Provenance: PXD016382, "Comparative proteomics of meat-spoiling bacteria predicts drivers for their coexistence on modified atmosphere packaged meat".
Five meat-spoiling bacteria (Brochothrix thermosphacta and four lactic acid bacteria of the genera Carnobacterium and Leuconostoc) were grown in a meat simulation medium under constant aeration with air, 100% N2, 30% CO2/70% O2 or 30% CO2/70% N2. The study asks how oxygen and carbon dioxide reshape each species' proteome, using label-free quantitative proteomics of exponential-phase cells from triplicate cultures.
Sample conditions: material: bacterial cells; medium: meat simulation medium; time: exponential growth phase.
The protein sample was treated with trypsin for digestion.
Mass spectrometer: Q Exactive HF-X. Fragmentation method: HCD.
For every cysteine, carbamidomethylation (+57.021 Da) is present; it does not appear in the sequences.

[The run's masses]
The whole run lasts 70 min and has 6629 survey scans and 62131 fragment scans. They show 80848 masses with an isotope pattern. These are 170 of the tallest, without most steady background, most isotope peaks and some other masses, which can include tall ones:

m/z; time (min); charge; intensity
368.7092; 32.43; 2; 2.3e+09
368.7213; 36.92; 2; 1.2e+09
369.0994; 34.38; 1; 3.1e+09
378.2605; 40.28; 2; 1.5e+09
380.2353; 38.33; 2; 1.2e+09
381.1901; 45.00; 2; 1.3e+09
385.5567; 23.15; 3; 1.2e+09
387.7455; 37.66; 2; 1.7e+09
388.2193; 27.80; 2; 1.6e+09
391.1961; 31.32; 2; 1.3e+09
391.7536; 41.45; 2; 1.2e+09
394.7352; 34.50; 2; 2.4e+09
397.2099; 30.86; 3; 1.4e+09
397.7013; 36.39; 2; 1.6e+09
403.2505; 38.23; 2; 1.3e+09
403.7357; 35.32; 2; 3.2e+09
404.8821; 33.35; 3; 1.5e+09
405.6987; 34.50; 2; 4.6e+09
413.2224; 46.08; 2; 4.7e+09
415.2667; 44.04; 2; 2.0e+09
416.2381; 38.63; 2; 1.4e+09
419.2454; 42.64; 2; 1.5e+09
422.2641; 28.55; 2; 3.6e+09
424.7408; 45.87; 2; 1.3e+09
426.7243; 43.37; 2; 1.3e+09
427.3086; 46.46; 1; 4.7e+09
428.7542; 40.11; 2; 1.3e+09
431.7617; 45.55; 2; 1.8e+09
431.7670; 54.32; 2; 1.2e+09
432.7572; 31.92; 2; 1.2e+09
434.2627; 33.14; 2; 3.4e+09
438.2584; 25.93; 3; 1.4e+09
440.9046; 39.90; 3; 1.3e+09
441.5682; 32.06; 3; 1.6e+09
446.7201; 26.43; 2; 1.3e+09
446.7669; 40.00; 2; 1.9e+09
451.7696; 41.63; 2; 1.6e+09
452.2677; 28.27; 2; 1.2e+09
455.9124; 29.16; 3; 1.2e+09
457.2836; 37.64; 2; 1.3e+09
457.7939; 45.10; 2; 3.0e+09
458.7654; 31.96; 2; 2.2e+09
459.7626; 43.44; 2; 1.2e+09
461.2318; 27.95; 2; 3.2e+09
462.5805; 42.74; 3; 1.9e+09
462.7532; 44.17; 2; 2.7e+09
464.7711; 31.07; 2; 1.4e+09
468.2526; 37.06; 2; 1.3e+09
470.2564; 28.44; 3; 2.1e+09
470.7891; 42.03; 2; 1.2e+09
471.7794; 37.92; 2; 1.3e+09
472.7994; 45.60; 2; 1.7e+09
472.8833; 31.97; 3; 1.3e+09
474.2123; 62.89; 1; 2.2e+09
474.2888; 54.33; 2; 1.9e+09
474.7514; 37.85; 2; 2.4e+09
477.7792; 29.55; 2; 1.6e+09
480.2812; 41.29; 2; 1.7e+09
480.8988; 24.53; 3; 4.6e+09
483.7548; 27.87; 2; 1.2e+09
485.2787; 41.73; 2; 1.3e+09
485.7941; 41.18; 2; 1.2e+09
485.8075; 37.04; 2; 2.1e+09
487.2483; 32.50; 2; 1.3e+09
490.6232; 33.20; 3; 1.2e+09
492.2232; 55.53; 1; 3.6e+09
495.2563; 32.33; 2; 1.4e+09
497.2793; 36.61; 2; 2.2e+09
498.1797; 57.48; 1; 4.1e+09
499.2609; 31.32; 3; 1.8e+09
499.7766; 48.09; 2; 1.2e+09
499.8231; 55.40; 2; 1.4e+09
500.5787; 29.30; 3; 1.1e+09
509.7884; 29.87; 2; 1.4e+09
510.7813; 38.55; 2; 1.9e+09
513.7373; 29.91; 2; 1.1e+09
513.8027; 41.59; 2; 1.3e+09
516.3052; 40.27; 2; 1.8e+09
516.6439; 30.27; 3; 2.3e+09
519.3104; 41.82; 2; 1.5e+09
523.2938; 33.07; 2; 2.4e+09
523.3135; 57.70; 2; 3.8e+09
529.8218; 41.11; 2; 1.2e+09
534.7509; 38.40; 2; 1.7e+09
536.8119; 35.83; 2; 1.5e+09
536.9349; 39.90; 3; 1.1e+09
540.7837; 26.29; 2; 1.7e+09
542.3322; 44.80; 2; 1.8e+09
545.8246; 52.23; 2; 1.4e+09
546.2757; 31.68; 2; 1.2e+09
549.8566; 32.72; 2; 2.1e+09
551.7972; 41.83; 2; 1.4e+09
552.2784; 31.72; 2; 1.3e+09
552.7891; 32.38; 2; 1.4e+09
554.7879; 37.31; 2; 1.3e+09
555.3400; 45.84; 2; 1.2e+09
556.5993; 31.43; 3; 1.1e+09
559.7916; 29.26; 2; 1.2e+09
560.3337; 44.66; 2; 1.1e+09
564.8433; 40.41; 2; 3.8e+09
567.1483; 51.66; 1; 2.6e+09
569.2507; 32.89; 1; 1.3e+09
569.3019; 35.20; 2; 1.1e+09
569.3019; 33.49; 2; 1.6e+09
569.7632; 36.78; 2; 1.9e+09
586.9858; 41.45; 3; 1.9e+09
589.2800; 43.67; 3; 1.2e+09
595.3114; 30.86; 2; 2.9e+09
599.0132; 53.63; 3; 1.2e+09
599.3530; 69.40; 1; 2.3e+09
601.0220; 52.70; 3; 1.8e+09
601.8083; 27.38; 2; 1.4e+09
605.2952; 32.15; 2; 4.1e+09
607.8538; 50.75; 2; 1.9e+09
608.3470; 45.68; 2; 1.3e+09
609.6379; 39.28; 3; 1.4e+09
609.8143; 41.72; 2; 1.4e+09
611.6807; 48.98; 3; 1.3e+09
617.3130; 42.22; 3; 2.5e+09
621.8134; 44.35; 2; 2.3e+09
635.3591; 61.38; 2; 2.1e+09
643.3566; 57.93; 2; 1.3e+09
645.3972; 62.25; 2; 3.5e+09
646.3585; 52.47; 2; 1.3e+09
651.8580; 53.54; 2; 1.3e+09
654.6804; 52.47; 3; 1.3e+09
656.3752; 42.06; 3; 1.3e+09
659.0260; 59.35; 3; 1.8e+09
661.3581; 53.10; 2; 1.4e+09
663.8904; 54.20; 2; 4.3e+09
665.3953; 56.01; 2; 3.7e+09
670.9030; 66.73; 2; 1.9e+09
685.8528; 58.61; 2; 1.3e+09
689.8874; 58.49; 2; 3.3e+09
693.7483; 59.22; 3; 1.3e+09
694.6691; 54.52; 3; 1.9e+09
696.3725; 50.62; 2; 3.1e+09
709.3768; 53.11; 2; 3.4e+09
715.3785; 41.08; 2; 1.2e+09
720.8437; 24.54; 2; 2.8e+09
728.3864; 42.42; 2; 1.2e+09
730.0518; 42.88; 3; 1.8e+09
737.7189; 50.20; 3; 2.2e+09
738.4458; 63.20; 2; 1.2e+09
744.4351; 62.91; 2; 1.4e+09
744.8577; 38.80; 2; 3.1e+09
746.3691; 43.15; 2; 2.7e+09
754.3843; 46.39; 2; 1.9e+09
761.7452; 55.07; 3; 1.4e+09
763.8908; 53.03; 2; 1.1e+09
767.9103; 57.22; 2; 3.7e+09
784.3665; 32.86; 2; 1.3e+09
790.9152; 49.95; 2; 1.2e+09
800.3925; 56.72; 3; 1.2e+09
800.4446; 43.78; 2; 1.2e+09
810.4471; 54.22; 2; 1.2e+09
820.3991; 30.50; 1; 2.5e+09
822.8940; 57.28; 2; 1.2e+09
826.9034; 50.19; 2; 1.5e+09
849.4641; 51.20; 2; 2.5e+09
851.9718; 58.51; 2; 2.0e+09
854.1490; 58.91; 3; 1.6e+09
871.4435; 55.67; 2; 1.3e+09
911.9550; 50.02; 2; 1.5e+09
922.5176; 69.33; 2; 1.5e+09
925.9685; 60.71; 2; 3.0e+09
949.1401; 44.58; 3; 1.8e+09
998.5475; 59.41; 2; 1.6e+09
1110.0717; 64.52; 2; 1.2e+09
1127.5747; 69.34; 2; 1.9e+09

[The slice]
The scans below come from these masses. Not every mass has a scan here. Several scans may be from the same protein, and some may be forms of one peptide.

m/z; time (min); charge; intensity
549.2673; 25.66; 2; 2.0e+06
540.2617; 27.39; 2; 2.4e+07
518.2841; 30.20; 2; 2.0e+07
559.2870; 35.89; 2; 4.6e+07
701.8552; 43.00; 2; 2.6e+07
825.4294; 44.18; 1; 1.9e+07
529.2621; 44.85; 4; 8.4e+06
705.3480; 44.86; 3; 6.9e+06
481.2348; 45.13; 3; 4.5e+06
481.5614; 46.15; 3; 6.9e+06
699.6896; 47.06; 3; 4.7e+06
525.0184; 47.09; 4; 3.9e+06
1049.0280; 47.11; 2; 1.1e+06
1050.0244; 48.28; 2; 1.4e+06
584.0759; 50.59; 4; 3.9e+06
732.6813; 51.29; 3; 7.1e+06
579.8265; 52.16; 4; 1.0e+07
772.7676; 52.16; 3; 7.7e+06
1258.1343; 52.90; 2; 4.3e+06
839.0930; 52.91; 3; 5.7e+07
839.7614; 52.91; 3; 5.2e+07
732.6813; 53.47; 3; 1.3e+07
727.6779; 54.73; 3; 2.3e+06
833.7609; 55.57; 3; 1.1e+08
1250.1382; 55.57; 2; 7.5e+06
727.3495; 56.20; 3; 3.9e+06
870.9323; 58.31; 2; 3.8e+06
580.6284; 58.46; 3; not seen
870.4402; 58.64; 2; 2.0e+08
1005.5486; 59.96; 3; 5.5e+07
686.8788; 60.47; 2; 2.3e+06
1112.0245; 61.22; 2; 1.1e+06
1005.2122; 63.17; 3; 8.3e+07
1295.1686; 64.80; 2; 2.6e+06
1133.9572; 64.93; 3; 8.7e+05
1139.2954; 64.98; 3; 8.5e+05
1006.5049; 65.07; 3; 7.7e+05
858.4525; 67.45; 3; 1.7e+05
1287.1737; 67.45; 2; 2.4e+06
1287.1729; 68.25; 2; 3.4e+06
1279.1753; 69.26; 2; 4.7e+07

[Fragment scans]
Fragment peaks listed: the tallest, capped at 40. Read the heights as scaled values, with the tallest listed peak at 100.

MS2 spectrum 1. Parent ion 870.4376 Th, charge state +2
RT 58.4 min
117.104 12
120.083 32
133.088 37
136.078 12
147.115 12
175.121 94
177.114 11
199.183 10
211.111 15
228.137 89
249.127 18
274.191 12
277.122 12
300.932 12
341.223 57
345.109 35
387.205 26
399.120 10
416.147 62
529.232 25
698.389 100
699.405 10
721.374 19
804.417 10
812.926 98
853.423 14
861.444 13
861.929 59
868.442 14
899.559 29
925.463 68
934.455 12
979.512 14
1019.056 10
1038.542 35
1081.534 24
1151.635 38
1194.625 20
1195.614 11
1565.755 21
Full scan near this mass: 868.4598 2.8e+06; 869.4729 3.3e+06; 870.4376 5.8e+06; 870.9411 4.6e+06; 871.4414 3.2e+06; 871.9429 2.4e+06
Possible identities:
#1 DNDAIIFFNFRPDR (99%)
Fragment assignments:
mz,ion
120.083,Imm-F
175.121,y1
345.109,b3
387.205,y3
399.120,b4-NH3
416.147,b4
529.232,b5
698.389,y11^2+
804.417,y6
812.926,y13^2+
861.929,parent-NH3^2+
1081.534,y8-NH3
1194.625,y9-NH3
1565.755,b13

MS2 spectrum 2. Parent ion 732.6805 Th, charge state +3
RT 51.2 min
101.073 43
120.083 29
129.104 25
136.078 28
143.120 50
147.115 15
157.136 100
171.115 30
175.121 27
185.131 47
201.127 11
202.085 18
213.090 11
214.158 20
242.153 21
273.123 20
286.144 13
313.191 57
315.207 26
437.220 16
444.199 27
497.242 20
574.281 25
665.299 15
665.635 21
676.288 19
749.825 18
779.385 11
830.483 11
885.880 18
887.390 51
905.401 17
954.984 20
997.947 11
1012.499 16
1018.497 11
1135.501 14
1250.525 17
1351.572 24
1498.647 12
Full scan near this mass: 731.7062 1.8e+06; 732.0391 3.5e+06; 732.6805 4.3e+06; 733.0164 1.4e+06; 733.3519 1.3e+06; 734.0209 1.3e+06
Possible identities:
#1 AIQLSNAFTDTEW(ox)EHFDR (75%)
Fragment assignments:
mz,ion
101.073,Imm-Q
120.083,Imm-F
157.136,a2
175.121,y1
185.131,b2
201.127,internal LS
202.085,internal SN
214.158,internal IQ-CO
242.153,internal IQ
273.123,y2-NH3
313.191,b3
437.220,y3
444.199,y6-H2O^2+
574.281,y4
676.288,y10^2+
749.825,y11^2+
885.880,y14^2+
887.390,y6-H2O
905.401,y6
997.947,y16-NH3^2+
1135.501,y8
1250.525,y9
1351.572,y10
1498.647,y11

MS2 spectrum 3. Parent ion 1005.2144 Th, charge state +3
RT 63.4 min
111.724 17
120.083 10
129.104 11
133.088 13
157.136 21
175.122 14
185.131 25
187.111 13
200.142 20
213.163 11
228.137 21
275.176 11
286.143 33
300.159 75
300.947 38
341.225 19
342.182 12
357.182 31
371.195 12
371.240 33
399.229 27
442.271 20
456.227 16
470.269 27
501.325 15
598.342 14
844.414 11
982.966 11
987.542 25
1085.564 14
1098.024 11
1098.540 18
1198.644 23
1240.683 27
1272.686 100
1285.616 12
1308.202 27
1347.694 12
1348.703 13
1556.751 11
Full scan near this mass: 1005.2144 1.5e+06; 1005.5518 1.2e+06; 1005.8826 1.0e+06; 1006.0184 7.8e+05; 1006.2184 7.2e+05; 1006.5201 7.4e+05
Possible identities:
#1 LADVAPTMLDLLGVEKPVEM(ox)TGESLIQK (60%)
Fragment assignments:
mz,ion
129.104,y1-H2O
157.136,a2
185.131,b2
275.176,y2
286.143,internal ADV
300.159,b3
357.182,internal ADVA
399.229,b4
442.271,a5
470.269,b5
987.542,b19-H2O^2+
1240.683,y23-CH4SO^2+
1272.686,y23^2+
1308.202,y24^2+
1347.694,y12
1348.703,y12 isotope

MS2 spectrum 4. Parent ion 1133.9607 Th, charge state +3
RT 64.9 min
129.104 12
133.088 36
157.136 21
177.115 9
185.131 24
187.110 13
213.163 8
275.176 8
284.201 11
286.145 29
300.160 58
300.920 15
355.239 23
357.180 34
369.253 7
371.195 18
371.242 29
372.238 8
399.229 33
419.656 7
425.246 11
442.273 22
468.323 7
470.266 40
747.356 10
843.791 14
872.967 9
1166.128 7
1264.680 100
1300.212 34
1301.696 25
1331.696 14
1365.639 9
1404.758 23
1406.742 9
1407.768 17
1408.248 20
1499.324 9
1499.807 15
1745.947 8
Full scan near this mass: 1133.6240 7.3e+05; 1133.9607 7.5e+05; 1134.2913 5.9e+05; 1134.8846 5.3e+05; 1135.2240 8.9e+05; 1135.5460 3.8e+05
Possible identities:
#1 EGGRLADVAPTMLDLLGVEKPVEMTGESLIQK selected as M+3 (60%)
Fragment assignments:
mz,ion
129.104,y1-H2O
275.176,y2
284.201,internal LLG
286.145,internal ADV
300.160,internal LAD
355.239,internal LIQ
357.180,internal ADVA
399.229,internal LADV
442.273,internal SLIQ
872.967,y16^2+
1264.680,y23^2+
1300.212,y24^2+
1331.696,y12
1499.324,y28^2+

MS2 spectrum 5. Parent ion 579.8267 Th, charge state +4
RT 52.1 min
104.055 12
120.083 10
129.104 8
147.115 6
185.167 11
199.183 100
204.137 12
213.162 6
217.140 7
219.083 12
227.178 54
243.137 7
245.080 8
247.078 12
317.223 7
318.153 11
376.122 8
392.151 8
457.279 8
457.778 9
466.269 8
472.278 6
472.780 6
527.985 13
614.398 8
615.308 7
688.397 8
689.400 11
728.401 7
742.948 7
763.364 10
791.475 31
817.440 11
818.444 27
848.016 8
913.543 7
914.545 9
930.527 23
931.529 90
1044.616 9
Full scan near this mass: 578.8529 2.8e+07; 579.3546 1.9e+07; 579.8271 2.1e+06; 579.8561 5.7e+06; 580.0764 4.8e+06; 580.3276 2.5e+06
Possible identities:
#1 MDEFVLPTVIEKDGKPVATVK (90%)
Fragment assignments:
mz,ion
104.055,Imm-M
120.083,Imm-F
129.104,y1-H2O
147.115,y1
219.083,a2
247.078,b2
376.122,b3
392.151,internal DEF
457.778,y9^2+
527.985,y15^3+
614.398,y6
742.948,y14^2+
791.475,y15^2+
848.016,y16^2+
914.545,y9
Likely also present: IIIEEELIGK, 2+, precursor 578.85. Ions: y2 204.137, b2 227.178, y3 317.223, y6 688.397, y7 817.440, y8 930.527

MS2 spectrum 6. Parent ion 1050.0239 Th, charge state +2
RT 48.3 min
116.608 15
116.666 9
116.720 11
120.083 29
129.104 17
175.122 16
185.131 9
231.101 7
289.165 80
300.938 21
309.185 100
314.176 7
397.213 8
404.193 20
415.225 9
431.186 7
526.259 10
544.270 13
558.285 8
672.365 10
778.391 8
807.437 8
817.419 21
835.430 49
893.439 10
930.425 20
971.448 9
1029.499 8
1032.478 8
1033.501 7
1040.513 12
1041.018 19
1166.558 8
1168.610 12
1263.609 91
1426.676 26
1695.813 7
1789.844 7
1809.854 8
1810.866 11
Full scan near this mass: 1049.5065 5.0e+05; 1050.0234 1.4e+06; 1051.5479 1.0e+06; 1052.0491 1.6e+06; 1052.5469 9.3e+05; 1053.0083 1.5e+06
Possible identities:
#1 IAETEKYPHVTFFMN(deam)GGR selected as M+1 (90%)
Fragment assignments:
mz,ion
120.083,Imm-F
175.122,y1
185.131,b2
231.101,internal ET
289.165,y3
314.176,b3
397.213,b4-H2O
404.193,y4
415.225,b4
431.186,internal AETE
526.259,b5-H2O
544.270,b5
672.365,b6
807.437,a7
817.419,b7-H2O
835.430,b7
930.425,y8
1029.499,y9
1040.513,parent-H2O^2+
1041.018,parent-H2O^2+ isotope
1166.558,y10
1168.610,b10
1263.609,y11
1426.676,y12

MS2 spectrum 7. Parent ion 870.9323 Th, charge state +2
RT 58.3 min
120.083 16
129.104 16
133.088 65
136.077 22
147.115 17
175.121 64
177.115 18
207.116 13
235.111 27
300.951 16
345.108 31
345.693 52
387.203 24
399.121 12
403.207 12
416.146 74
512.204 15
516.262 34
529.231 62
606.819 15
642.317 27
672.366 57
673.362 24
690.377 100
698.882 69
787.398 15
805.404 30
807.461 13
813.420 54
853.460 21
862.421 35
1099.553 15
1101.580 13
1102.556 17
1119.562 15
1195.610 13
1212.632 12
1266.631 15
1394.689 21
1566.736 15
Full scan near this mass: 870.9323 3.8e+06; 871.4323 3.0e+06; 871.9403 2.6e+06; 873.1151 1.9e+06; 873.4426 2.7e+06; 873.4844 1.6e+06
Relative to scan 1, this peptide measures about 0.99 Da heavier. Shared peaks include that scan's b3, b4, b5, y1 and y3. Moved by the same mass, divided by the ion's charge: that scan's b13 to 1566.736, y6 to 805.404, y11^2+ to 698.882, y13^2+ to 813.420.
Possible identities:
#1 DNDAIIFFN(deam)FRPDR (99%)
Fragment assignments:
mz,ion
120.083,Imm-F
175.121,y1
345.108,b3
387.203,y3
399.121,b4-NH3
416.146,b4
512.204,b5-NH3
516.262,internal N(deam)FRP
529.231,b5
606.819,y9^2+
642.317,b6
672.366,y5-H2O
690.377,y5
698.882,y11^2+
787.398,y6-H2O
805.404,y6
813.420,y13^2+
862.421,parent-NH3^2+
1099.553,y8
1195.610,y9-NH3
1212.632,y9
1566.736,b13

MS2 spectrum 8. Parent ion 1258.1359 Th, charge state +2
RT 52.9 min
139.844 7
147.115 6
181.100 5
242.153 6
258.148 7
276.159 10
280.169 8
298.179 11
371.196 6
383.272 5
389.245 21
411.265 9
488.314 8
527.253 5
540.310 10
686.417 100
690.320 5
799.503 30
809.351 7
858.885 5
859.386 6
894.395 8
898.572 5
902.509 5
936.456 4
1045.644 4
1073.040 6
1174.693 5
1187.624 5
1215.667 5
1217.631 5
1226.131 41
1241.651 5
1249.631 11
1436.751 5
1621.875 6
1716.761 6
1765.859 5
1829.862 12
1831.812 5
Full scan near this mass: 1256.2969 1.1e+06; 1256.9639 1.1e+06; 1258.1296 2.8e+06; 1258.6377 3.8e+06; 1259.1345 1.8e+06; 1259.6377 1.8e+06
Possible identities:
#1 AAVESSYADGKM(ox)DEFVLPTVIEK (99%)
Fragment assignments:
mz,ion
147.115,y1
242.153,b3
258.148,y2-H2O
276.159,y2
280.169,internal PTV-H2O
298.179,internal PTV
371.196,b4
389.245,y3
411.265,internal VLPT
488.314,y4
527.253,b6-H2O
540.310,internal PTVIE
686.417,y6
690.320,b7-H2O
799.503,y7
809.351,b15^2+
858.885,b16^2+
859.386,b16^2+ isotope
894.395,b9
898.572,y8
1045.644,y9
1073.040,y19^2+
1174.693,y10
1226.131,parent-CH4SO^2+
1249.631,parent-NH3^2+
1436.751,y12
1621.875,y14
1716.761,b16
1765.859,b17-CH4SO
1829.862,b17

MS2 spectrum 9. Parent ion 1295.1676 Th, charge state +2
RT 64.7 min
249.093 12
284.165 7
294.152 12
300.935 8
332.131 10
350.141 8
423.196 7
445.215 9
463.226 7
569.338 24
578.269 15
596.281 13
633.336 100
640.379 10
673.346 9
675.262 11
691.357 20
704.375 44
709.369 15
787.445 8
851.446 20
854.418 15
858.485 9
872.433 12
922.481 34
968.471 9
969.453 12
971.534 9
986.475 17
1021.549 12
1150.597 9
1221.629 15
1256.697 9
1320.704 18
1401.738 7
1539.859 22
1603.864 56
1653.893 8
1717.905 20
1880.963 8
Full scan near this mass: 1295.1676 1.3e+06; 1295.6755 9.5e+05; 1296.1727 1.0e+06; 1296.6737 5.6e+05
Possible identities:
#1 FVTM(ox)TLYNPSVVAEVAFAPIEM(ox)K (99%)
Fragment assignments:
mz,ion
249.093,internal TM(ox)
284.165,internal PSV
294.152,y2
332.131,internal TM(ox)T-H2O
350.141,internal TM(ox)T
423.196,y3
463.226,internal TM(ox)TL
569.338,y5-CH4SO
578.269,b5-H2O
596.281,b5
633.336,y5
640.379,y6-CH4SO
691.357,b6-H2O
704.375,y6
709.369,b6
787.445,y7-CH4SO
851.446,y7
854.418,b7-H2O
858.485,y8-CH4SO
872.433,b7
922.481,y8
968.471,b8-H2O
969.453,b8-NH3
986.475,b8
1021.549,y9
1150.597,y10
1221.629,y11
1256.697,y12-CH4SO
1320.704,y12
1539.859,y15-CH4SO
1603.864,y15
1717.905,y16
1880.963,y17

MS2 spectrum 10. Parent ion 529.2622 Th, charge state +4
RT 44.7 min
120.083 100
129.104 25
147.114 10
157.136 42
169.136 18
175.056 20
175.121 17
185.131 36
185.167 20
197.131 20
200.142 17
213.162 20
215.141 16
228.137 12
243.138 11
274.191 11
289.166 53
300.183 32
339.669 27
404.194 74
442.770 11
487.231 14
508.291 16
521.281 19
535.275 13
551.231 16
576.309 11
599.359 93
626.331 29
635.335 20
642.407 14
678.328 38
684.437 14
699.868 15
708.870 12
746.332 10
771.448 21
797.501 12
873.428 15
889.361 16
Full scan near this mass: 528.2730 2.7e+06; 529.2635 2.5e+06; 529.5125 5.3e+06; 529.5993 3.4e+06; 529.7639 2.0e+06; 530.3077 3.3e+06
Possible identities:
#1 IAETEKYPHVTFFM(ox)N(deam)GGR (90%)
Fragment assignments:
mz,ion
120.083,Imm-F
157.136,a2
175.121,y1
185.131,b2
289.166,y3
404.194,y4
487.231,y5-CH4SO
535.275,b9^2+
551.231,y5
626.331,b11-H2O^2+
635.335,b11^2+
699.868,b12-H2O^2+
708.870,b12^2+

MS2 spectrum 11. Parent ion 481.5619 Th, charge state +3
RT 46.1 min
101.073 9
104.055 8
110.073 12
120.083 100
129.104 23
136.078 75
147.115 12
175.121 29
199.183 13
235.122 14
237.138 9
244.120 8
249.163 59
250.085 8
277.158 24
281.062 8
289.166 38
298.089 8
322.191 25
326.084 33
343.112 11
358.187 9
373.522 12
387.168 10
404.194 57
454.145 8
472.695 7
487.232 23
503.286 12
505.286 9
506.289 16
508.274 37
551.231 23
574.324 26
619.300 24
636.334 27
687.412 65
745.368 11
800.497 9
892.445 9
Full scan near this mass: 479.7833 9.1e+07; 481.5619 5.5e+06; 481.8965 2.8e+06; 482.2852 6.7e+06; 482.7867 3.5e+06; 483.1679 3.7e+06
Relative to scan 10, the neutral mass is about 671.36 Da lighter. Recurring here: scan 10's y1, y3, y4 and y5.
Possible identities:
#1 YPHVTFFM(ox)N(deam)GGR (85%)
Fragment assignments:
mz,ion
104.055,Imm-M
110.073,Imm-H
120.083,Imm-F
136.078,Imm-Y
175.121,y1
235.122,internal PH
237.138,internal HV
289.166,y3
387.168,y4-NH3
404.194,y4
487.232,y5-CH4SO
551.231,y5
892.445,b7

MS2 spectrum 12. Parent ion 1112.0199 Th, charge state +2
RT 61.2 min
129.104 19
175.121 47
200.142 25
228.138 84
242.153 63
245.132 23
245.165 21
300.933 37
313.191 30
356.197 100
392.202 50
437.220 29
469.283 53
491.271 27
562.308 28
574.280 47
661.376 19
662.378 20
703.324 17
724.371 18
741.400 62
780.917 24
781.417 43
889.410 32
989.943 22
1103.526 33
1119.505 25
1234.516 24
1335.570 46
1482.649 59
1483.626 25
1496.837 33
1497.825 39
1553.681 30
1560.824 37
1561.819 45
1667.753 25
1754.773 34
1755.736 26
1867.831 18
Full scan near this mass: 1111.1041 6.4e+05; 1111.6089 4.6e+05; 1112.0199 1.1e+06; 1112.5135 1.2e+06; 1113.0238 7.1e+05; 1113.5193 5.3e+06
Possible identities:
#1 (carb)-AIQLSNAFTDTEWEHFDR (85%)
Fragment assignments:
mz,ion
175.121,y1
200.142,a2
228.138,b2
242.153,internal IQ
356.197,b3
437.220,y3
469.283,b4
574.280,y4
703.324,y5
724.371,b7-NH3
741.400,b7
889.410,y6
989.943,y16-NH3^2+
1119.505,y8
1234.516,y9
1335.570,y10
1482.649,y11
1553.681,y12
1754.773,y14
1867.831,y15

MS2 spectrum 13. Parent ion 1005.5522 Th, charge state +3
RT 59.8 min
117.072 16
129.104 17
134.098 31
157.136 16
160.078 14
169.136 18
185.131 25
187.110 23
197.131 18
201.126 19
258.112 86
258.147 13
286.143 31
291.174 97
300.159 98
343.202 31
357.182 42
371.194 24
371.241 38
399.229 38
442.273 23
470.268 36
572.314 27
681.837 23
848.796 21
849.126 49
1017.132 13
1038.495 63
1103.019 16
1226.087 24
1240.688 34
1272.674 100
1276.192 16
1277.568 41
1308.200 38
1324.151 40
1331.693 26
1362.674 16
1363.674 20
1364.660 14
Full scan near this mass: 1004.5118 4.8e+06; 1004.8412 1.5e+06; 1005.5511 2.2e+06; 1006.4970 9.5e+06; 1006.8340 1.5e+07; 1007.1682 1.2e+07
Possible identities:
#1 LADVAPTM(ox)LDLLGVEKPVEMTGESLIQK selected as M+1 (45%)
#2 LADVAPTMLDLLGVEKPVEM(ox)TGESLIQK selected as M+1 (15%)
Fragment assignments for the first candidate:
mz,ion
129.104,y1-H2O
157.136,a2
185.131,b2
258.147,y2-NH3
286.143,internal ADV
300.159,b3
357.182,internal ADVA
399.229,b4
442.273,a5
470.268,b5
1240.688,y23-CH4SO^2+
1272.674,y23^2+
1308.200,y24^2+
1331.693,y12

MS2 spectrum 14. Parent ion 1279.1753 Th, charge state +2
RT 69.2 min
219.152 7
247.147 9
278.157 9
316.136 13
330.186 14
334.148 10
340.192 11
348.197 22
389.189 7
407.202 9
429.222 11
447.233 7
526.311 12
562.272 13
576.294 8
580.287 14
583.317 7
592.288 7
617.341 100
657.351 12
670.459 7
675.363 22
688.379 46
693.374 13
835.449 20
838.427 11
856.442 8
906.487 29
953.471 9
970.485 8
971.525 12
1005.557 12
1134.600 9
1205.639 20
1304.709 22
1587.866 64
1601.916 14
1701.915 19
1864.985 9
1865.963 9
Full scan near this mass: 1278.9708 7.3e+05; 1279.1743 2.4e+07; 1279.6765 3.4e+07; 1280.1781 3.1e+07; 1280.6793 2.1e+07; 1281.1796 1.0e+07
Possible identities:
#1 FVTMTLYNPSVVAEVAFAPIEMK (99%)
Fragment assignments:
mz,ion
219.152,a2
247.147,b2
278.157,y2
316.136,internal TMT-H2O
330.186,b3-H2O
334.148,internal TMT
340.192,internal PIE
348.197,b3
389.189,y3-H2O
407.202,y3
447.233,internal TMTL
562.272,b5-H2O
580.287,b5
583.317,internal PSVVAE
617.341,y5
675.363,b6-H2O
688.379,y6
693.374,b6
835.449,y7
838.427,b7-H2O
856.442,b7
906.487,y8
970.485,b8
1005.557,y9
1134.600,y10
1205.639,y11
1304.709,y12
1587.866,y15
1701.915,y16
1864.985,y17

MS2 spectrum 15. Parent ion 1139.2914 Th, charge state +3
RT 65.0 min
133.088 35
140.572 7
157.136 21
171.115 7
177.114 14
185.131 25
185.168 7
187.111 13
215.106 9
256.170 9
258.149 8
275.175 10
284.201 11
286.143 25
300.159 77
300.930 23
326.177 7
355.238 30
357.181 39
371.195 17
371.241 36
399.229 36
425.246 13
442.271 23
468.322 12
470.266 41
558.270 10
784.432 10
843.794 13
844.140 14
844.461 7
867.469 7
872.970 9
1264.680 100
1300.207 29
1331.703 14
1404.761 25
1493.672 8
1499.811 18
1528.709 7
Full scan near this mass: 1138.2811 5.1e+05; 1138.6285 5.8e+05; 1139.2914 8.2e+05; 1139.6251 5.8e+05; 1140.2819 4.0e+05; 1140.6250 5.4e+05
Possible identities:
#1 EGGRLADVAPTM(ox)LDLLGVEKPVEMTGESLIQK selected as M+3 (40%)
Fragment assignments:
mz,ion
258.149,y2-NH3
275.175,y2
844.461,y15^2+
872.970,y16^2+
1331.703,y12

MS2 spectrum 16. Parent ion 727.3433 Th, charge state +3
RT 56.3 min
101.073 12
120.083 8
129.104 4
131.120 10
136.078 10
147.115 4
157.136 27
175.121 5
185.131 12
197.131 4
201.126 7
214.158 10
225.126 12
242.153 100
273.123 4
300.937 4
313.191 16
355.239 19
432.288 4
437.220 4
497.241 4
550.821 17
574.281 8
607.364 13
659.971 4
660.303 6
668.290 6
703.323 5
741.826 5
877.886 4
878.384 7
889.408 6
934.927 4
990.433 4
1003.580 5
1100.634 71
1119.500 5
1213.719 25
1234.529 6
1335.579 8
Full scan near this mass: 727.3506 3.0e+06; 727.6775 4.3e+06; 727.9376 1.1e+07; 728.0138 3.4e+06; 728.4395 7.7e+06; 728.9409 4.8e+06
Compared with scan 12, this peptide measures about 43.02 Da lighter. The peaks in common include scan 12's y1, y3, y4, y5, y6, y8, y9 and y10.
Possible identities:
#1 AIQLSNAFTDTEWEHFDR (90%)
Fragment assignments:
mz,ion
101.073,Imm-Q
120.083,Imm-F
157.136,a2
175.121,y1
185.131,b2
273.123,y2-NH3
313.191,b3
437.220,y3
574.281,y4
668.290,y10^2+
703.323,y5
741.826,y11^2+
877.886,y14^2+
878.384,y14^2+ isotope
889.408,y6
1119.500,y8
1234.529,y9
1335.579,y10
Likely also present: IQLPSEELIVSVK, 2+, precursor 727.94. Ions: y1 147.115, b2 242.153, b3 355.239, y4 432.288, y9 1003.580, y10 1100.634, y11 1213.719

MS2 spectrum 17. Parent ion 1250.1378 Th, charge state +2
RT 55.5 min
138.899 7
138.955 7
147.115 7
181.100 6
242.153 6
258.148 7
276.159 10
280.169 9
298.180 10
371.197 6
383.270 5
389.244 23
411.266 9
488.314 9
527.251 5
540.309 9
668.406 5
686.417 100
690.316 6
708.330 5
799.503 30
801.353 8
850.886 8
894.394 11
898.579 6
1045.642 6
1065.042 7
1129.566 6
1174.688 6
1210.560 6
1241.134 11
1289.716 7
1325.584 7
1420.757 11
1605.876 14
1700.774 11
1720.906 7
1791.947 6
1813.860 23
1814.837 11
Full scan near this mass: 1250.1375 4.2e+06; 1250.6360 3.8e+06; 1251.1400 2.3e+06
Relative to scan 8, this peptide measures about 16.00 Da lighter. The peaks in common include scan 8's y2, y3, y4, y6, y7, y8, y9 and y10. Moved by the same mass, divided by the ion's charge: that scan's b15^2+ to 801.353, b16 to 1700.774, b16^2+ to 850.886, b17 to 1813.860, y12 to 1420.757.
Possible identities:
#1 AAVESSYADGKMDEFVLPTVIEK (99%)
Fragment assignments:
mz,ion
147.115,y1
242.153,b3
258.148,y2-H2O
276.159,y2
280.169,internal PTV-H2O
298.180,internal PTV
371.197,b4
389.244,y3
411.266,internal VLPT
488.314,y4
527.251,b6-H2O
540.309,internal PTVIE
668.406,y6-H2O
686.417,y6
690.316,b7-H2O
708.330,b7
799.503,y7
801.353,b15^2+
850.886,b16^2+
894.394,b9
898.579,y8
1045.642,y9
1065.042,y19^2+
1129.566,y20^2+
1174.688,y10
1210.560,b12
1241.134,parent-H2O^2+
1289.716,y11
1325.584,b13
1420.757,y12
1605.876,y14
1700.774,b16
1720.906,y15
1791.947,y16
1813.860,b17

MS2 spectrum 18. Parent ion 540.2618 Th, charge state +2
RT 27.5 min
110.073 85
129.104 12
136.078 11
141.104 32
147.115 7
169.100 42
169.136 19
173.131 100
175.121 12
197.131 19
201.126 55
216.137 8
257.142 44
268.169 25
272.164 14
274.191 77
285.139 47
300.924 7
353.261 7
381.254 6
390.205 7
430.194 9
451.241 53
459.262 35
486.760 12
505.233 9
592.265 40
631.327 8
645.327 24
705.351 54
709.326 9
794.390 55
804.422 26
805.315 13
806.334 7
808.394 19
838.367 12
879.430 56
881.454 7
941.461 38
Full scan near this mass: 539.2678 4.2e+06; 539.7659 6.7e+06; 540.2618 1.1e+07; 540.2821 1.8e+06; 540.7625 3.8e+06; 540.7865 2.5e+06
Possible identities:
#1 HFYQNDVR selected as M+1 (85%)
Fragment assignments:
mz,ion
110.073,Imm-H
136.078,Imm-Y
175.121,y1
257.142,a2
274.191,y2
285.139,b2
430.194,b3-H2O
631.327,y5
794.390,y6
941.461,y7

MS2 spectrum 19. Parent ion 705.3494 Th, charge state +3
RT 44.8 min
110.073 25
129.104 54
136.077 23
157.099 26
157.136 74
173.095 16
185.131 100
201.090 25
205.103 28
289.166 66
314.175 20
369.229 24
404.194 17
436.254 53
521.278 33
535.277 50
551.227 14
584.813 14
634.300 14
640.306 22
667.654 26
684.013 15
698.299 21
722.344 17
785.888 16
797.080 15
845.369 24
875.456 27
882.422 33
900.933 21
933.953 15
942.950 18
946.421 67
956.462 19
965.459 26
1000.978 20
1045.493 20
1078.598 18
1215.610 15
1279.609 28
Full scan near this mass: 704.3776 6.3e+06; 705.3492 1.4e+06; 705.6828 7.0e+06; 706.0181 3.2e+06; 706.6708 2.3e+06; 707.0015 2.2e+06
The same neutral mass as scan 10, at another charge and at about the same time. The peaks in common include that scan's b2, b9^2+, y3, y4 and y5.
Possible identities:
#1 IAETEKYPHVTFFM(ox)N(deam)GGR (99%)
Fragment assignments:
mz,ion
110.073,Imm-H
136.077,Imm-Y
157.136,a2
173.095,internal AE-CO
185.131,b2
201.090,internal AE
289.166,y3
314.175,b3
404.194,y4
535.277,b9^2+
551.227,y5
584.813,b10^2+
634.300,y6-CH4SO
640.306,y11^2+
667.654,y17^3+
684.013,parent-CH4SO^3+
698.299,y6
785.888,y13^2+
845.369,y7
882.422,y8-CH4SO
900.933,y15^2+
946.421,y8
956.462,y16-H2O^2+
965.459,y16^2+
1000.978,y17^2+
1045.493,y9
1215.610,y11-CH4SO
1279.609,y11

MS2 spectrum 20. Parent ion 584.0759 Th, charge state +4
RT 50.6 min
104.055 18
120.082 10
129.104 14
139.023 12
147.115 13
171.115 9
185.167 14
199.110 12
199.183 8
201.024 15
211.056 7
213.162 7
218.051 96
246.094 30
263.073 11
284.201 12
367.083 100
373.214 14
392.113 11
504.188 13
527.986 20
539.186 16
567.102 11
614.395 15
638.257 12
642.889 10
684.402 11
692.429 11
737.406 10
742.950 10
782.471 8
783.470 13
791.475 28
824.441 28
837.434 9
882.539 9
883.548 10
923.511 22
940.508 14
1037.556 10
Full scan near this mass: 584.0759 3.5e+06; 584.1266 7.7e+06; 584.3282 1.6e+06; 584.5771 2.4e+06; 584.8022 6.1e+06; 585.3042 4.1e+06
Possible identities:
#1 M(ox)DEFVLPTVIEKDGKPVATVK selected as M+1 (90%)
Fragment assignments:
mz,ion
104.055,Imm-M
120.082,Imm-F
129.104,y1-H2O
147.115,y1
263.073,b2
392.113,b3
527.986,y15^3+
539.186,b4
614.395,y6
638.257,b5
642.889,y12^2+
692.429,y13^2+
742.950,y14^2+
782.471,y15-H2O^2+
791.475,y15^2+

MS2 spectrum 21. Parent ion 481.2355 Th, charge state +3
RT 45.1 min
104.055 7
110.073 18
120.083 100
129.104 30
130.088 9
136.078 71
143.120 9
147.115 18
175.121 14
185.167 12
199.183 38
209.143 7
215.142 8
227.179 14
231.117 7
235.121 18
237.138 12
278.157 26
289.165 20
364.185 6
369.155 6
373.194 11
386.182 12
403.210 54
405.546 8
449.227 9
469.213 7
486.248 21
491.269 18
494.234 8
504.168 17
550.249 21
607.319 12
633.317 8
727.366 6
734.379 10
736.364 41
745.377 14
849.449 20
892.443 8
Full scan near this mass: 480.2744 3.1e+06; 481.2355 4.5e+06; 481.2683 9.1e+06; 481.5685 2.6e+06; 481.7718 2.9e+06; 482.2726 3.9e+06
Compared with scan 11, the neutral mass is about 0.98 Da lighter. Recurring here: scan 11's b7, y1 and y3. Moved by the same mass: that scan's y4 to 403.210, y5 to 550.249.
Possible identities:
#1 YPHVTFFM(ox)NGGR (90%)
Fragment assignments:
mz,ion
104.055,Imm-M
110.073,Imm-H
120.083,Imm-F
136.078,Imm-Y
175.121,y1
209.143,internal HV-CO
235.121,internal PH
237.138,internal HV
289.165,y3
364.185,b6-H2O^2+
373.194,b6^2+
386.182,y4-NH3
403.210,y4
486.248,y5-CH4SO
550.249,y5
633.317,y6-CH4SO
727.366,b6-H2O
745.377,b6
892.443,b7
Likely also present: ILEISEMK, 2+, precursor 481.77. Ions: y1 147.115, b2 227.179, y2 278.157, y4 494.234, y5 607.319, y6 736.364, y7 849.449

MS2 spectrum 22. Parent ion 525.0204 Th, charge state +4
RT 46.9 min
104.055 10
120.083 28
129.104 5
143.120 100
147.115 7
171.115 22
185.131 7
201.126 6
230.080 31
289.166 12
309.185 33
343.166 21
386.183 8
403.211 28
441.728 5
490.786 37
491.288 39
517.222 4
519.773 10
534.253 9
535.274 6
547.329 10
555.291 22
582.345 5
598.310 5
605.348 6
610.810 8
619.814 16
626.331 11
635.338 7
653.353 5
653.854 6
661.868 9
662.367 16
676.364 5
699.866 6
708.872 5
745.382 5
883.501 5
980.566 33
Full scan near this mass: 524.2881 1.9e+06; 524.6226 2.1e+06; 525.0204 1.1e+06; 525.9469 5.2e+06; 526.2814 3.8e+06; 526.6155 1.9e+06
Against scan 10, the neutral mass is about 16.97 Da lighter. Shared peaks include that scan's b2, b9^2+, b11^2+, b12^2+ and y3. Shifted by that mass: scan 10's y5 to 534.253.
Possible identities:
#1 IAETEKYPHVTFFMNGGR (90%)
Fragment assignments:
mz,ion
104.055,Imm-M
120.083,Imm-F
185.131,b2
289.166,y3
386.183,y4-NH3
403.211,y4
517.222,y5-NH3
534.253,y5
535.274,b9^2+
626.331,b11-H2O^2+
635.338,b11^2+
699.866,b12-H2O^2+
708.872,b12^2+

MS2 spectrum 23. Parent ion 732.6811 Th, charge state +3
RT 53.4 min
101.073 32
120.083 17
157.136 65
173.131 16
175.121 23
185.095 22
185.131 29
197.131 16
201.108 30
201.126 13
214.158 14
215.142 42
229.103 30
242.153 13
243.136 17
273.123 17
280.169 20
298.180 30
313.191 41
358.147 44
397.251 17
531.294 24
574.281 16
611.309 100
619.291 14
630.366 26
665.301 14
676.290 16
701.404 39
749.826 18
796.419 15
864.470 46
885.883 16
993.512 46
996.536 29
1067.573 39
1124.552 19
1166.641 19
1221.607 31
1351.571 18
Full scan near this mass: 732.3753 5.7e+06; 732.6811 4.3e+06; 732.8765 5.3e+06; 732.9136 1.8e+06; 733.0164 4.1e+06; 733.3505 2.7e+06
Possible identities:
#1 AIQLSNAFTDTEW(ox)EHFDR (35%)
Fragment assignments:
mz,ion
101.073,Imm-Q
120.083,Imm-F
157.136,a2
175.121,y1
185.131,b2
273.123,y2-NH3
313.191,b3
574.281,y4
676.290,y10^2+
749.826,y11^2+
885.883,y14^2+
1351.571,y10

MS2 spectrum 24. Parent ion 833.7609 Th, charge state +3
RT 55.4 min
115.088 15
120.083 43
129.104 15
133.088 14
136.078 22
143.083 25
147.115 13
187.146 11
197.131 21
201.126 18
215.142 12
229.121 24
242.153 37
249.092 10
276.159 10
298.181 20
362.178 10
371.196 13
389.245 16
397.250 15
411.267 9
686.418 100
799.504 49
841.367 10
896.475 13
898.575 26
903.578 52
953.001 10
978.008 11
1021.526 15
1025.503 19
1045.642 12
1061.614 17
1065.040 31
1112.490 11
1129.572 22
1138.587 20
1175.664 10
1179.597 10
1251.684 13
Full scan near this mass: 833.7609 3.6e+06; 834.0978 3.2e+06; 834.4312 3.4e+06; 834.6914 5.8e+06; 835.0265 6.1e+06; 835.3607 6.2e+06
The same neutral mass as scan 17, in a different charge state and at about the same time. The peaks in common include that scan's y2, y3, y6, y7, y8, y9, y19^2+ and y20^2+.
Possible identities:
#1 AAVESSYADGKMDEFVLPTVIEK (99%)
Fragment assignments:
mz,ion
115.088,a2
120.083,Imm-F
129.104,y1-H2O
136.078,Imm-Y
143.083,b2
147.115,y1
201.126,internal TV
229.121,internal VE
242.153,b3
276.159,y2
298.181,internal PTV
371.196,b4
389.245,y3
411.267,internal VLPT
686.418,y6
799.504,y7
896.475,y16^2+
898.575,y8
978.008,y17^2+
1021.526,y18^2+
1045.642,y9
1065.040,y19^2+
1129.572,y20^2+

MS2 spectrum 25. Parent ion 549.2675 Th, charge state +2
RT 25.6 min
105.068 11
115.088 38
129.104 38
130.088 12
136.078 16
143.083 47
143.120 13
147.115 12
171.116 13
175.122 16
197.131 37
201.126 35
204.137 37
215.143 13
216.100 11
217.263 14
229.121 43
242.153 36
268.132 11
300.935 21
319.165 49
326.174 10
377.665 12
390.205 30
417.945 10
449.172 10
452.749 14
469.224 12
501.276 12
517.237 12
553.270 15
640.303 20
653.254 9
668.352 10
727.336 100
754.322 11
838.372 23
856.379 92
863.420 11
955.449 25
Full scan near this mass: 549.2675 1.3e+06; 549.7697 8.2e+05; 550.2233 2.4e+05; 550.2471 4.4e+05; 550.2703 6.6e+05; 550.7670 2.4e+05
Against scan 24, this peptide measures about 1401.74 Da lighter. Recurring here: that scan's b2, b3 and y1.
Possible identities:
#1 AAVESSYADGK (99%)
Fragment assignments:
mz,ion
115.088,a2
129.104,y1-H2O
130.088,y1-NH3
136.078,Imm-Y
143.083,b2
143.120,internal AV-CO
147.115,y1
171.116,internal AV
201.126,internal VE-CO
204.137,y2
229.121,internal VE
242.153,b3
268.132,y5-H2O^2+
319.165,y3
390.205,y4
469.224,y9-H2O^2+
553.270,y5
640.303,y6
727.336,y7
838.372,y8-H2O
856.379,y8
955.449,y9

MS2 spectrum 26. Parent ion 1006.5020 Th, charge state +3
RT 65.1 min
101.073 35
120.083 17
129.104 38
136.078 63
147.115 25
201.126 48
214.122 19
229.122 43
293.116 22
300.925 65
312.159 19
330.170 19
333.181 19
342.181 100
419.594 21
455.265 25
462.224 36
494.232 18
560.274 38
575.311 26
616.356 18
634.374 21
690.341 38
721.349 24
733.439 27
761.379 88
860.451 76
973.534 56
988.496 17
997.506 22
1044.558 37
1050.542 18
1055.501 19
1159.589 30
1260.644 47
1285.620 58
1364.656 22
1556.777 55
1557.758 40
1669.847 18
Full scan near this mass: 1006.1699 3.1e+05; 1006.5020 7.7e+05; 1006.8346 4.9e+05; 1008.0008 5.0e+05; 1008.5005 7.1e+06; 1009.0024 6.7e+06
Possible identities:
#1 VETYDLKPEMSAYEVTDALVADIEADK selected as M+2 (99%)
Fragment assignments:
mz,ion
129.104,y1-H2O
136.078,Imm-Y
147.115,y1
201.126,a2
229.122,b2
293.116,internal YE
312.159,b3-H2O
330.170,b3
333.181,y3
462.224,y4
575.311,y5
690.341,y6
721.349,b6
761.379,y7
860.451,y8
973.534,y9
1044.558,y10
1159.589,y11
1260.644,y12
1364.656,b12

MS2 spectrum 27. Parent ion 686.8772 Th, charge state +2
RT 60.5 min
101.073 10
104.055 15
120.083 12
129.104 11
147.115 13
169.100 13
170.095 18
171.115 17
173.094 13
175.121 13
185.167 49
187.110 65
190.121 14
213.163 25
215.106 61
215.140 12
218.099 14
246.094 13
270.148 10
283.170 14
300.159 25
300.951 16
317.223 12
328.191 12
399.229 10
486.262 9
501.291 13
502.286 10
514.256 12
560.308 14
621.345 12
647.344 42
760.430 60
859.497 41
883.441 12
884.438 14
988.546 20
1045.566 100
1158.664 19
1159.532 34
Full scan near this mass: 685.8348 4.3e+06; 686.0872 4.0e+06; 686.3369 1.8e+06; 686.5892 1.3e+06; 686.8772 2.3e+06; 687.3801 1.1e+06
Possible identities:
#1 N(deam)VIGEVLSNEGLK (95%)
Fragment assignments:
mz,ion
129.104,y1-H2O
147.115,y1
171.115,internal IG
185.167,internal VI-CO
187.110,a2
213.163,internal VI
215.106,b2
300.159,internal IGE
317.223,y3
328.191,b3
399.229,internal VIGE
486.262,y9-NH3^2+
514.256,b5
560.308,y5
647.344,y6
760.430,y7
859.497,y8
988.546,y9
1045.566,y10

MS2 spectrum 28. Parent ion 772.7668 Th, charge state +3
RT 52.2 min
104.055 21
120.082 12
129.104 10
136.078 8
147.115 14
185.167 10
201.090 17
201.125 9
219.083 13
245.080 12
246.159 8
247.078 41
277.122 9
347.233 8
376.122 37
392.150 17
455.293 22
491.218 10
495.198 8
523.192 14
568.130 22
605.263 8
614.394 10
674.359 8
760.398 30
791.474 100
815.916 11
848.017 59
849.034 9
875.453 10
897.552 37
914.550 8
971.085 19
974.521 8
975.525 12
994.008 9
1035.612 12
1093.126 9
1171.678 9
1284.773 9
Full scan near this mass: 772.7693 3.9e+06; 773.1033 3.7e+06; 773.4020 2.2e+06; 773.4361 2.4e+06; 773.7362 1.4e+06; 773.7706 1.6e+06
Same neutral mass as scan 5, at another charge and at about the same time. Shared peaks include scan 5's b2, b3, y1, y6, y9, y15^2+ and y16^2+.
Possible identities:
#1 MDEFVLPTVIEKDGKPVATVK (99%)
Fragment assignments:
mz,ion
104.055,Imm-M
120.082,Imm-F
129.104,y1-H2O
147.115,y1
201.125,y4-NH3^2+
219.083,a2
245.080,internal DE
247.078,b2
277.122,internal EF
347.233,y3
376.122,b3
392.150,internal DEF
491.218,internal DEFV
495.198,a4
523.192,b4
614.394,y6
791.474,y15^2+
848.017,y16^2+
897.552,y17^2+
914.550,y9
971.085,y18^2+
1035.612,y19^2+
1093.126,y20^2+
1171.678,y11
1284.773,y12

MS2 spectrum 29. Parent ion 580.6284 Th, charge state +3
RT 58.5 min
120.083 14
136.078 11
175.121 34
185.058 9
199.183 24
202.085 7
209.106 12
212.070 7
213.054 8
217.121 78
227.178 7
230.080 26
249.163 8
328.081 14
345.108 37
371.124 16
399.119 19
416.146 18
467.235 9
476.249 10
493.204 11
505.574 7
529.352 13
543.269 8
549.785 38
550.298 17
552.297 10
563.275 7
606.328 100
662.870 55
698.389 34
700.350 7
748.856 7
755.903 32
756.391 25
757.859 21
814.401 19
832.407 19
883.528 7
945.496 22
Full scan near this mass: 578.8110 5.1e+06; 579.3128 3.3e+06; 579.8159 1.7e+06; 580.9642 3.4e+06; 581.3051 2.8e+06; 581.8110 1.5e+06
The same neutral mass as scan 1, in a different charge state and at about the same time. Recurring here: that scan's b3, b4, y1 and y11^2+.
Possible identities:
#1 DNDAIIFFNFRPDR (99%)
Fragment assignments:
mz,ion
120.083,Imm-F
175.121,y1
199.183,internal II-CO
202.085,a2
212.070,b2-H2O
213.054,b2-NH3
227.178,internal II
230.080,b2
328.081,b3-NH3
345.108,b3
399.119,b4-NH3
416.146,b4
476.249,y7^2+
549.785,y8^2+
606.328,y9^2+
662.870,y10^2+
698.389,y11^2+
755.903,y12^2+

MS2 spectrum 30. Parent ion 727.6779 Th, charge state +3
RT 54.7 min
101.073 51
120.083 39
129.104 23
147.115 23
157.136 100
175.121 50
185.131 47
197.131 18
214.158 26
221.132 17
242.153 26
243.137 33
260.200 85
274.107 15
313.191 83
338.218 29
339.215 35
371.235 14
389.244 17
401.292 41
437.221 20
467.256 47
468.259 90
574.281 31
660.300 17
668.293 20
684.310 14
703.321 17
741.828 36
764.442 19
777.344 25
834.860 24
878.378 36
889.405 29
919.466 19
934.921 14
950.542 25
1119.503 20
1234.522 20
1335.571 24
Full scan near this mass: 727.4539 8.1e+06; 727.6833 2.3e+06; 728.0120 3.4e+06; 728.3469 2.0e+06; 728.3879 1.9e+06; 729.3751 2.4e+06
Relative to scan 16, this peptide measures about 1.00 Da heavier. Shared peaks include scan 16's y4, y5, y6, y8, y9, y10, y10^2+ and y11^2+. Shifted by that mass, divided by the ion's charge: scan 16's y14^2+ to 878.378.
Possible identities:
#1 AIQLSN(deam)AFTDTEWEHFDR (99%)
Fragment assignments:
mz,ion
101.073,Imm-Q
120.083,Imm-F
157.136,a2
175.121,y1
185.131,b2
214.158,internal IQ-CO
242.153,internal IQ
274.107,internal SN(deam)A
313.191,b3
437.221,y3
574.281,y4
668.293,y10^2+
703.321,y5
741.828,y11^2+
777.344,y12^2+
834.860,y13^2+
878.378,y14^2+
889.405,y6
934.921,y15^2+
1119.503,y8
1234.522,y9
1335.571,y10

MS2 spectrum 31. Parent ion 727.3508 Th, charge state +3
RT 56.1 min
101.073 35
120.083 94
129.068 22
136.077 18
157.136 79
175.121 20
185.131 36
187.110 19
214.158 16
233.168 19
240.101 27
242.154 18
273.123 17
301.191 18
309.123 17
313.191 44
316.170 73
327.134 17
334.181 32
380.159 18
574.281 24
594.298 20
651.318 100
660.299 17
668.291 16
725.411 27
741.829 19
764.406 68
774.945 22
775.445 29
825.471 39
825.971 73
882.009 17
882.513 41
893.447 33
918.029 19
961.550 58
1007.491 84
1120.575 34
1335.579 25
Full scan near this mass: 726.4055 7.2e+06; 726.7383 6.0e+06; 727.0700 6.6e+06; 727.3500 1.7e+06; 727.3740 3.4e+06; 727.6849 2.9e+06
Same precursor as scan 16 and at about the same time. The peaks in common include scan 16's b2, b3, y1, y4, y10, y10^2+ and y11^2+.
Possible identities:
#1 AIQLSNAFTDTEWEHFDR (90%)
Fragment assignments:
mz,ion
101.073,Imm-Q
120.083,Imm-F
157.136,a2
175.121,y1
185.131,b2
273.123,y2-NH3
313.191,b3
574.281,y4
668.291,y10^2+
741.829,y11^2+
1335.579,y10

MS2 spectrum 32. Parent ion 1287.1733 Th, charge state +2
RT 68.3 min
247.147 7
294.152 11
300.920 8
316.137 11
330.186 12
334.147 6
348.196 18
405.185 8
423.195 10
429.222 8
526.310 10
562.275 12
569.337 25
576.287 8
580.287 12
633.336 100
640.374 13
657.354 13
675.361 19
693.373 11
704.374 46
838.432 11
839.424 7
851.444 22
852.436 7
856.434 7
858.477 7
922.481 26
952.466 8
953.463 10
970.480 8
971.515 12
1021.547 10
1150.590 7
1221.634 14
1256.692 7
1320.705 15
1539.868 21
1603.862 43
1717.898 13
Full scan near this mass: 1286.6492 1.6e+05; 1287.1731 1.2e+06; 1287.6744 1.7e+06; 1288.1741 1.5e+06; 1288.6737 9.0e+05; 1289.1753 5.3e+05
Compared with scan 9, the neutral mass is about 15.99 Da lighter. The peaks in common include scan 9's y7, y8, y9, y10, y11, y12, y15 and y16. Shifted by that mass: scan 9's b5 to 580.287, b6 to 693.373, b7 to 856.434, b8 to 970.480.
Possible identities:
#1 FVTMTLYNPSVVAEVAFAPIEM(ox)K (99%)
Fragment assignments:
mz,ion
247.147,b2
294.152,y2
316.137,internal TMT-H2O
330.186,b3-H2O
334.147,internal TMT
348.196,b3
405.185,y3-H2O
423.195,y3
562.275,b5-H2O
569.337,y5-CH4SO
580.287,b5
633.336,y5
640.374,y6-CH4SO
675.361,b6-H2O
693.373,b6
704.374,y6
838.432,b7-H2O
851.444,y7
856.434,b7
858.477,y8-CH4SO
922.481,y8
952.466,b8-H2O
953.463,b8-NH3
970.480,b8
1021.547,y9
1150.590,y10
1221.634,y11
1320.705,y12
1539.868,y15-CH4SO
1603.862,y15
1717.898,y16

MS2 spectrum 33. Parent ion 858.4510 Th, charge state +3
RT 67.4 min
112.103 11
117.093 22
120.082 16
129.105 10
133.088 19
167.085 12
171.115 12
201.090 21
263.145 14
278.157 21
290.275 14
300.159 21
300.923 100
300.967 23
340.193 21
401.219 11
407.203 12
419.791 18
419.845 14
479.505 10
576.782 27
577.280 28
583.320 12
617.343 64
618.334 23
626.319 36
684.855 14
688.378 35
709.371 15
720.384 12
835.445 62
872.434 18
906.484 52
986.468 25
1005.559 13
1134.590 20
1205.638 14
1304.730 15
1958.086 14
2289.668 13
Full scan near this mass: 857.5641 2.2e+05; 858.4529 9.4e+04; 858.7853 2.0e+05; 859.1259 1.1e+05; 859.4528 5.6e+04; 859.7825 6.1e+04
Compared with scan 9, this peptide measures about 15.99 Da lighter. The peaks in common include scan 9's b6, b7 and b8. Shifted by that mass: scan 9's y2 to 278.157, y3 to 407.203, y5 to 617.343, y6 to 688.378, y7 to 835.445.
Possible identities:
#1 FVTM(ox)TLYNPSVVAEVAFAPIEMK (99%)
Fragment assignments:
mz,ion
120.082,Imm-F
129.105,y1-H2O
171.115,internal VA
201.090,internal AE
278.157,y2
300.159,internal VAE
340.193,internal PIE
407.203,y3
583.320,internal PSVVAE
617.343,y5
688.378,y6
709.371,b6
835.445,y7
872.434,b7
906.484,y8
986.468,b8
1005.559,y9
1134.590,y10
1205.638,y11
1304.730,y12

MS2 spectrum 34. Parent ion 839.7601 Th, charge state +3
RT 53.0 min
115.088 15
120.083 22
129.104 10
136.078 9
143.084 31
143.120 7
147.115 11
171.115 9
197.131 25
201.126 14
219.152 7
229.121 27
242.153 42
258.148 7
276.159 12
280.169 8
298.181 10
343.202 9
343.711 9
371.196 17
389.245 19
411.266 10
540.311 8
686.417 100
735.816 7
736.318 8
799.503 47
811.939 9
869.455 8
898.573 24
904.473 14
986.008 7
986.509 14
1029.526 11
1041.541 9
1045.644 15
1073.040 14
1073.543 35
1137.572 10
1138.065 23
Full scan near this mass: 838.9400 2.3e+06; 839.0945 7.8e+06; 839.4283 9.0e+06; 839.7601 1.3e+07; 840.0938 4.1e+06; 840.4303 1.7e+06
Possible identities:
#1 AAVESSYADGKM(ox)DEFVLPTVIEK selected as M+2 (99%)
Fragment assignments:
mz,ion
115.088,a2
120.083,Imm-F
129.104,y1-H2O
136.078,Imm-Y
143.084,b2
143.120,internal AV-CO
147.115,y1
171.115,internal AV
201.126,internal TV
229.121,internal VE
242.153,b3
258.148,y2-H2O
276.159,y2
280.169,internal PTV-H2O
298.181,internal PTV
343.202,a4
343.711,y6^2+
371.196,b4
389.245,y3
411.266,internal VLPT
540.311,internal PTVIE
686.417,y6
735.816,b14^2+
736.318,b14^2+ isotope
799.503,y7
898.573,y8
904.473,y16^2+
986.008,y17^2+
986.509,y17^2+ isotope
1029.526,y18^2+
1045.644,y9
1073.040,y19^2+
1073.543,y19^2+ isotope
1137.572,y20^2+
1138.065,y20^2+ isotope

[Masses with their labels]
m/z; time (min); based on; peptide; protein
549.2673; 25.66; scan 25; AAVESSYADGK; gpmI
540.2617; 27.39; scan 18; HFYQNDVR selected as M+1; pheS
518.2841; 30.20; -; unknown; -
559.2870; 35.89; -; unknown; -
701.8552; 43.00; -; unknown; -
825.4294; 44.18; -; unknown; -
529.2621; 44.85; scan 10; IAETEKYPHVTFFM(ox)N(deam)GGR; gpmI
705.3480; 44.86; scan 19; IAETEKYPHVTFFM(ox)N(deam)GGR; gpmI
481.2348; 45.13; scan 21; YPHVTFFM(ox)NGGR; gpmI
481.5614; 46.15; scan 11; YPHVTFFM(ox)N(deam)GGR; gpmI
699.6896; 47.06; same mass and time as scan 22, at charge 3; IAETEKYPHVTFFMNGGR; gpmI
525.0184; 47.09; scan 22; IAETEKYPHVTFFMNGGR; gpmI
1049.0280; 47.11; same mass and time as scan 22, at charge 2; IAETEKYPHVTFFMNGGR; gpmI
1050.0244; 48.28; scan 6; IAETEKYPHVTFFMN(deam)GGR selected as M+1; gpmI
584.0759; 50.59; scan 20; M(ox)DEFVLPTVIEKDGKPVATVK selected as M+1; gpmI
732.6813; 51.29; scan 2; AIQLSNAFTDTEW(ox)EHFDR (uncertain); gpmI, if the peptide is right
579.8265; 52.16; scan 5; MDEFVLPTVIEKDGKPVATVK; gpmI
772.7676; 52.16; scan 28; MDEFVLPTVIEKDGKPVATVK; gpmI
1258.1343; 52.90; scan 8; AAVESSYADGKM(ox)DEFVLPTVIEK; gpmI
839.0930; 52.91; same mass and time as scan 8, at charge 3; AAVESSYADGKM(ox)DEFVLPTVIEK; gpmI
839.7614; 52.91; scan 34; AAVESSYADGKM(ox)DEFVLPTVIEK selected as M+2; gpmI
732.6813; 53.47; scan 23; AIQLSNAFTDTEW(ox)EHFDR (only a guess); gpmI, if the peptide is right
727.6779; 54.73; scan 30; AIQLSN(deam)AFTDTEWEHFDR; gpmI
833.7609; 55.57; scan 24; AAVESSYADGKMDEFVLPTVIEK; gpmI
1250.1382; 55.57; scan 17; AAVESSYADGKMDEFVLPTVIEK; gpmI
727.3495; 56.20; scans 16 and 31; AIQLSNAFTDTEWEHFDR; gpmI
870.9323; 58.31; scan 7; DNDAIIFFN(deam)FRPDR; gpmI
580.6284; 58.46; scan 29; DNDAIIFFNFRPDR; gpmI
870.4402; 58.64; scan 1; DNDAIIFFNFRPDR; gpmI
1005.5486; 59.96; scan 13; LADVAPTM(ox)LDLLGVEKPVEMTGESLIQK selected as M+1 (only a guess); gpmI, if the peptide is right
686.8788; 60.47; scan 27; N(deam)VIGEVLSNEGLK; gpmI
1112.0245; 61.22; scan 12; (carb)-AIQLSNAFTDTEWEHFDR; gpmI
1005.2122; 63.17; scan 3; LADVAPTMLDLLGVEKPVEM(ox)TGESLIQK (uncertain); gpmI, if the peptide is right
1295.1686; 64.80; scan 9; FVTM(ox)TLYNPSVVAEVAFAPIEM(ox)K; gpmI
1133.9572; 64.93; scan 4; EGGRLADVAPTMLDLLGVEKPVEMTGESLIQK selected as M+3 (uncertain); gpmI, if the peptide is right
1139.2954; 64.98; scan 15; EGGRLADVAPTM(ox)LDLLGVEKPVEMTGESLIQK selected as M+3 (only a guess); gpmI, if the peptide is right
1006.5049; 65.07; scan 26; VETYDLKPEMSAYEVTDALVADIEADK selected as M+2; gpmI
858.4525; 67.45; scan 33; FVTM(ox)TLYNPSVVAEVAFAPIEMK; gpmI
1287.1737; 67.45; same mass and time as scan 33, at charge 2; FVTM(ox)TLYNPSVVAEVAFAPIEMK; gpmI
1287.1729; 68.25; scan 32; FVTMTLYNPSVVAEVAFAPIEM(ox)K; gpmI
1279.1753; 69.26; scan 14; FVTMTLYNPSVVAEVAFAPIEMK; gpmI

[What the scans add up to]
- Scans 1, 5, 6, 7, 8, 9, 10, 11, 12, 14, 16, 17, 19, 20, 21, 22, 24, 25, 26, 27, 28, 29, 30, 31, 32, 33 and 34: 10 peptides of 2,3-bisphosphoglycerate-independent phosphoglycerate mutase (gpmI, A0AAW9K1F3). These scans cover residues 218-281, 290-325, 329-346 and 363-389 of its 509 residues. Scans 2, 3, 4, 13, 15 and 23 may belong here too.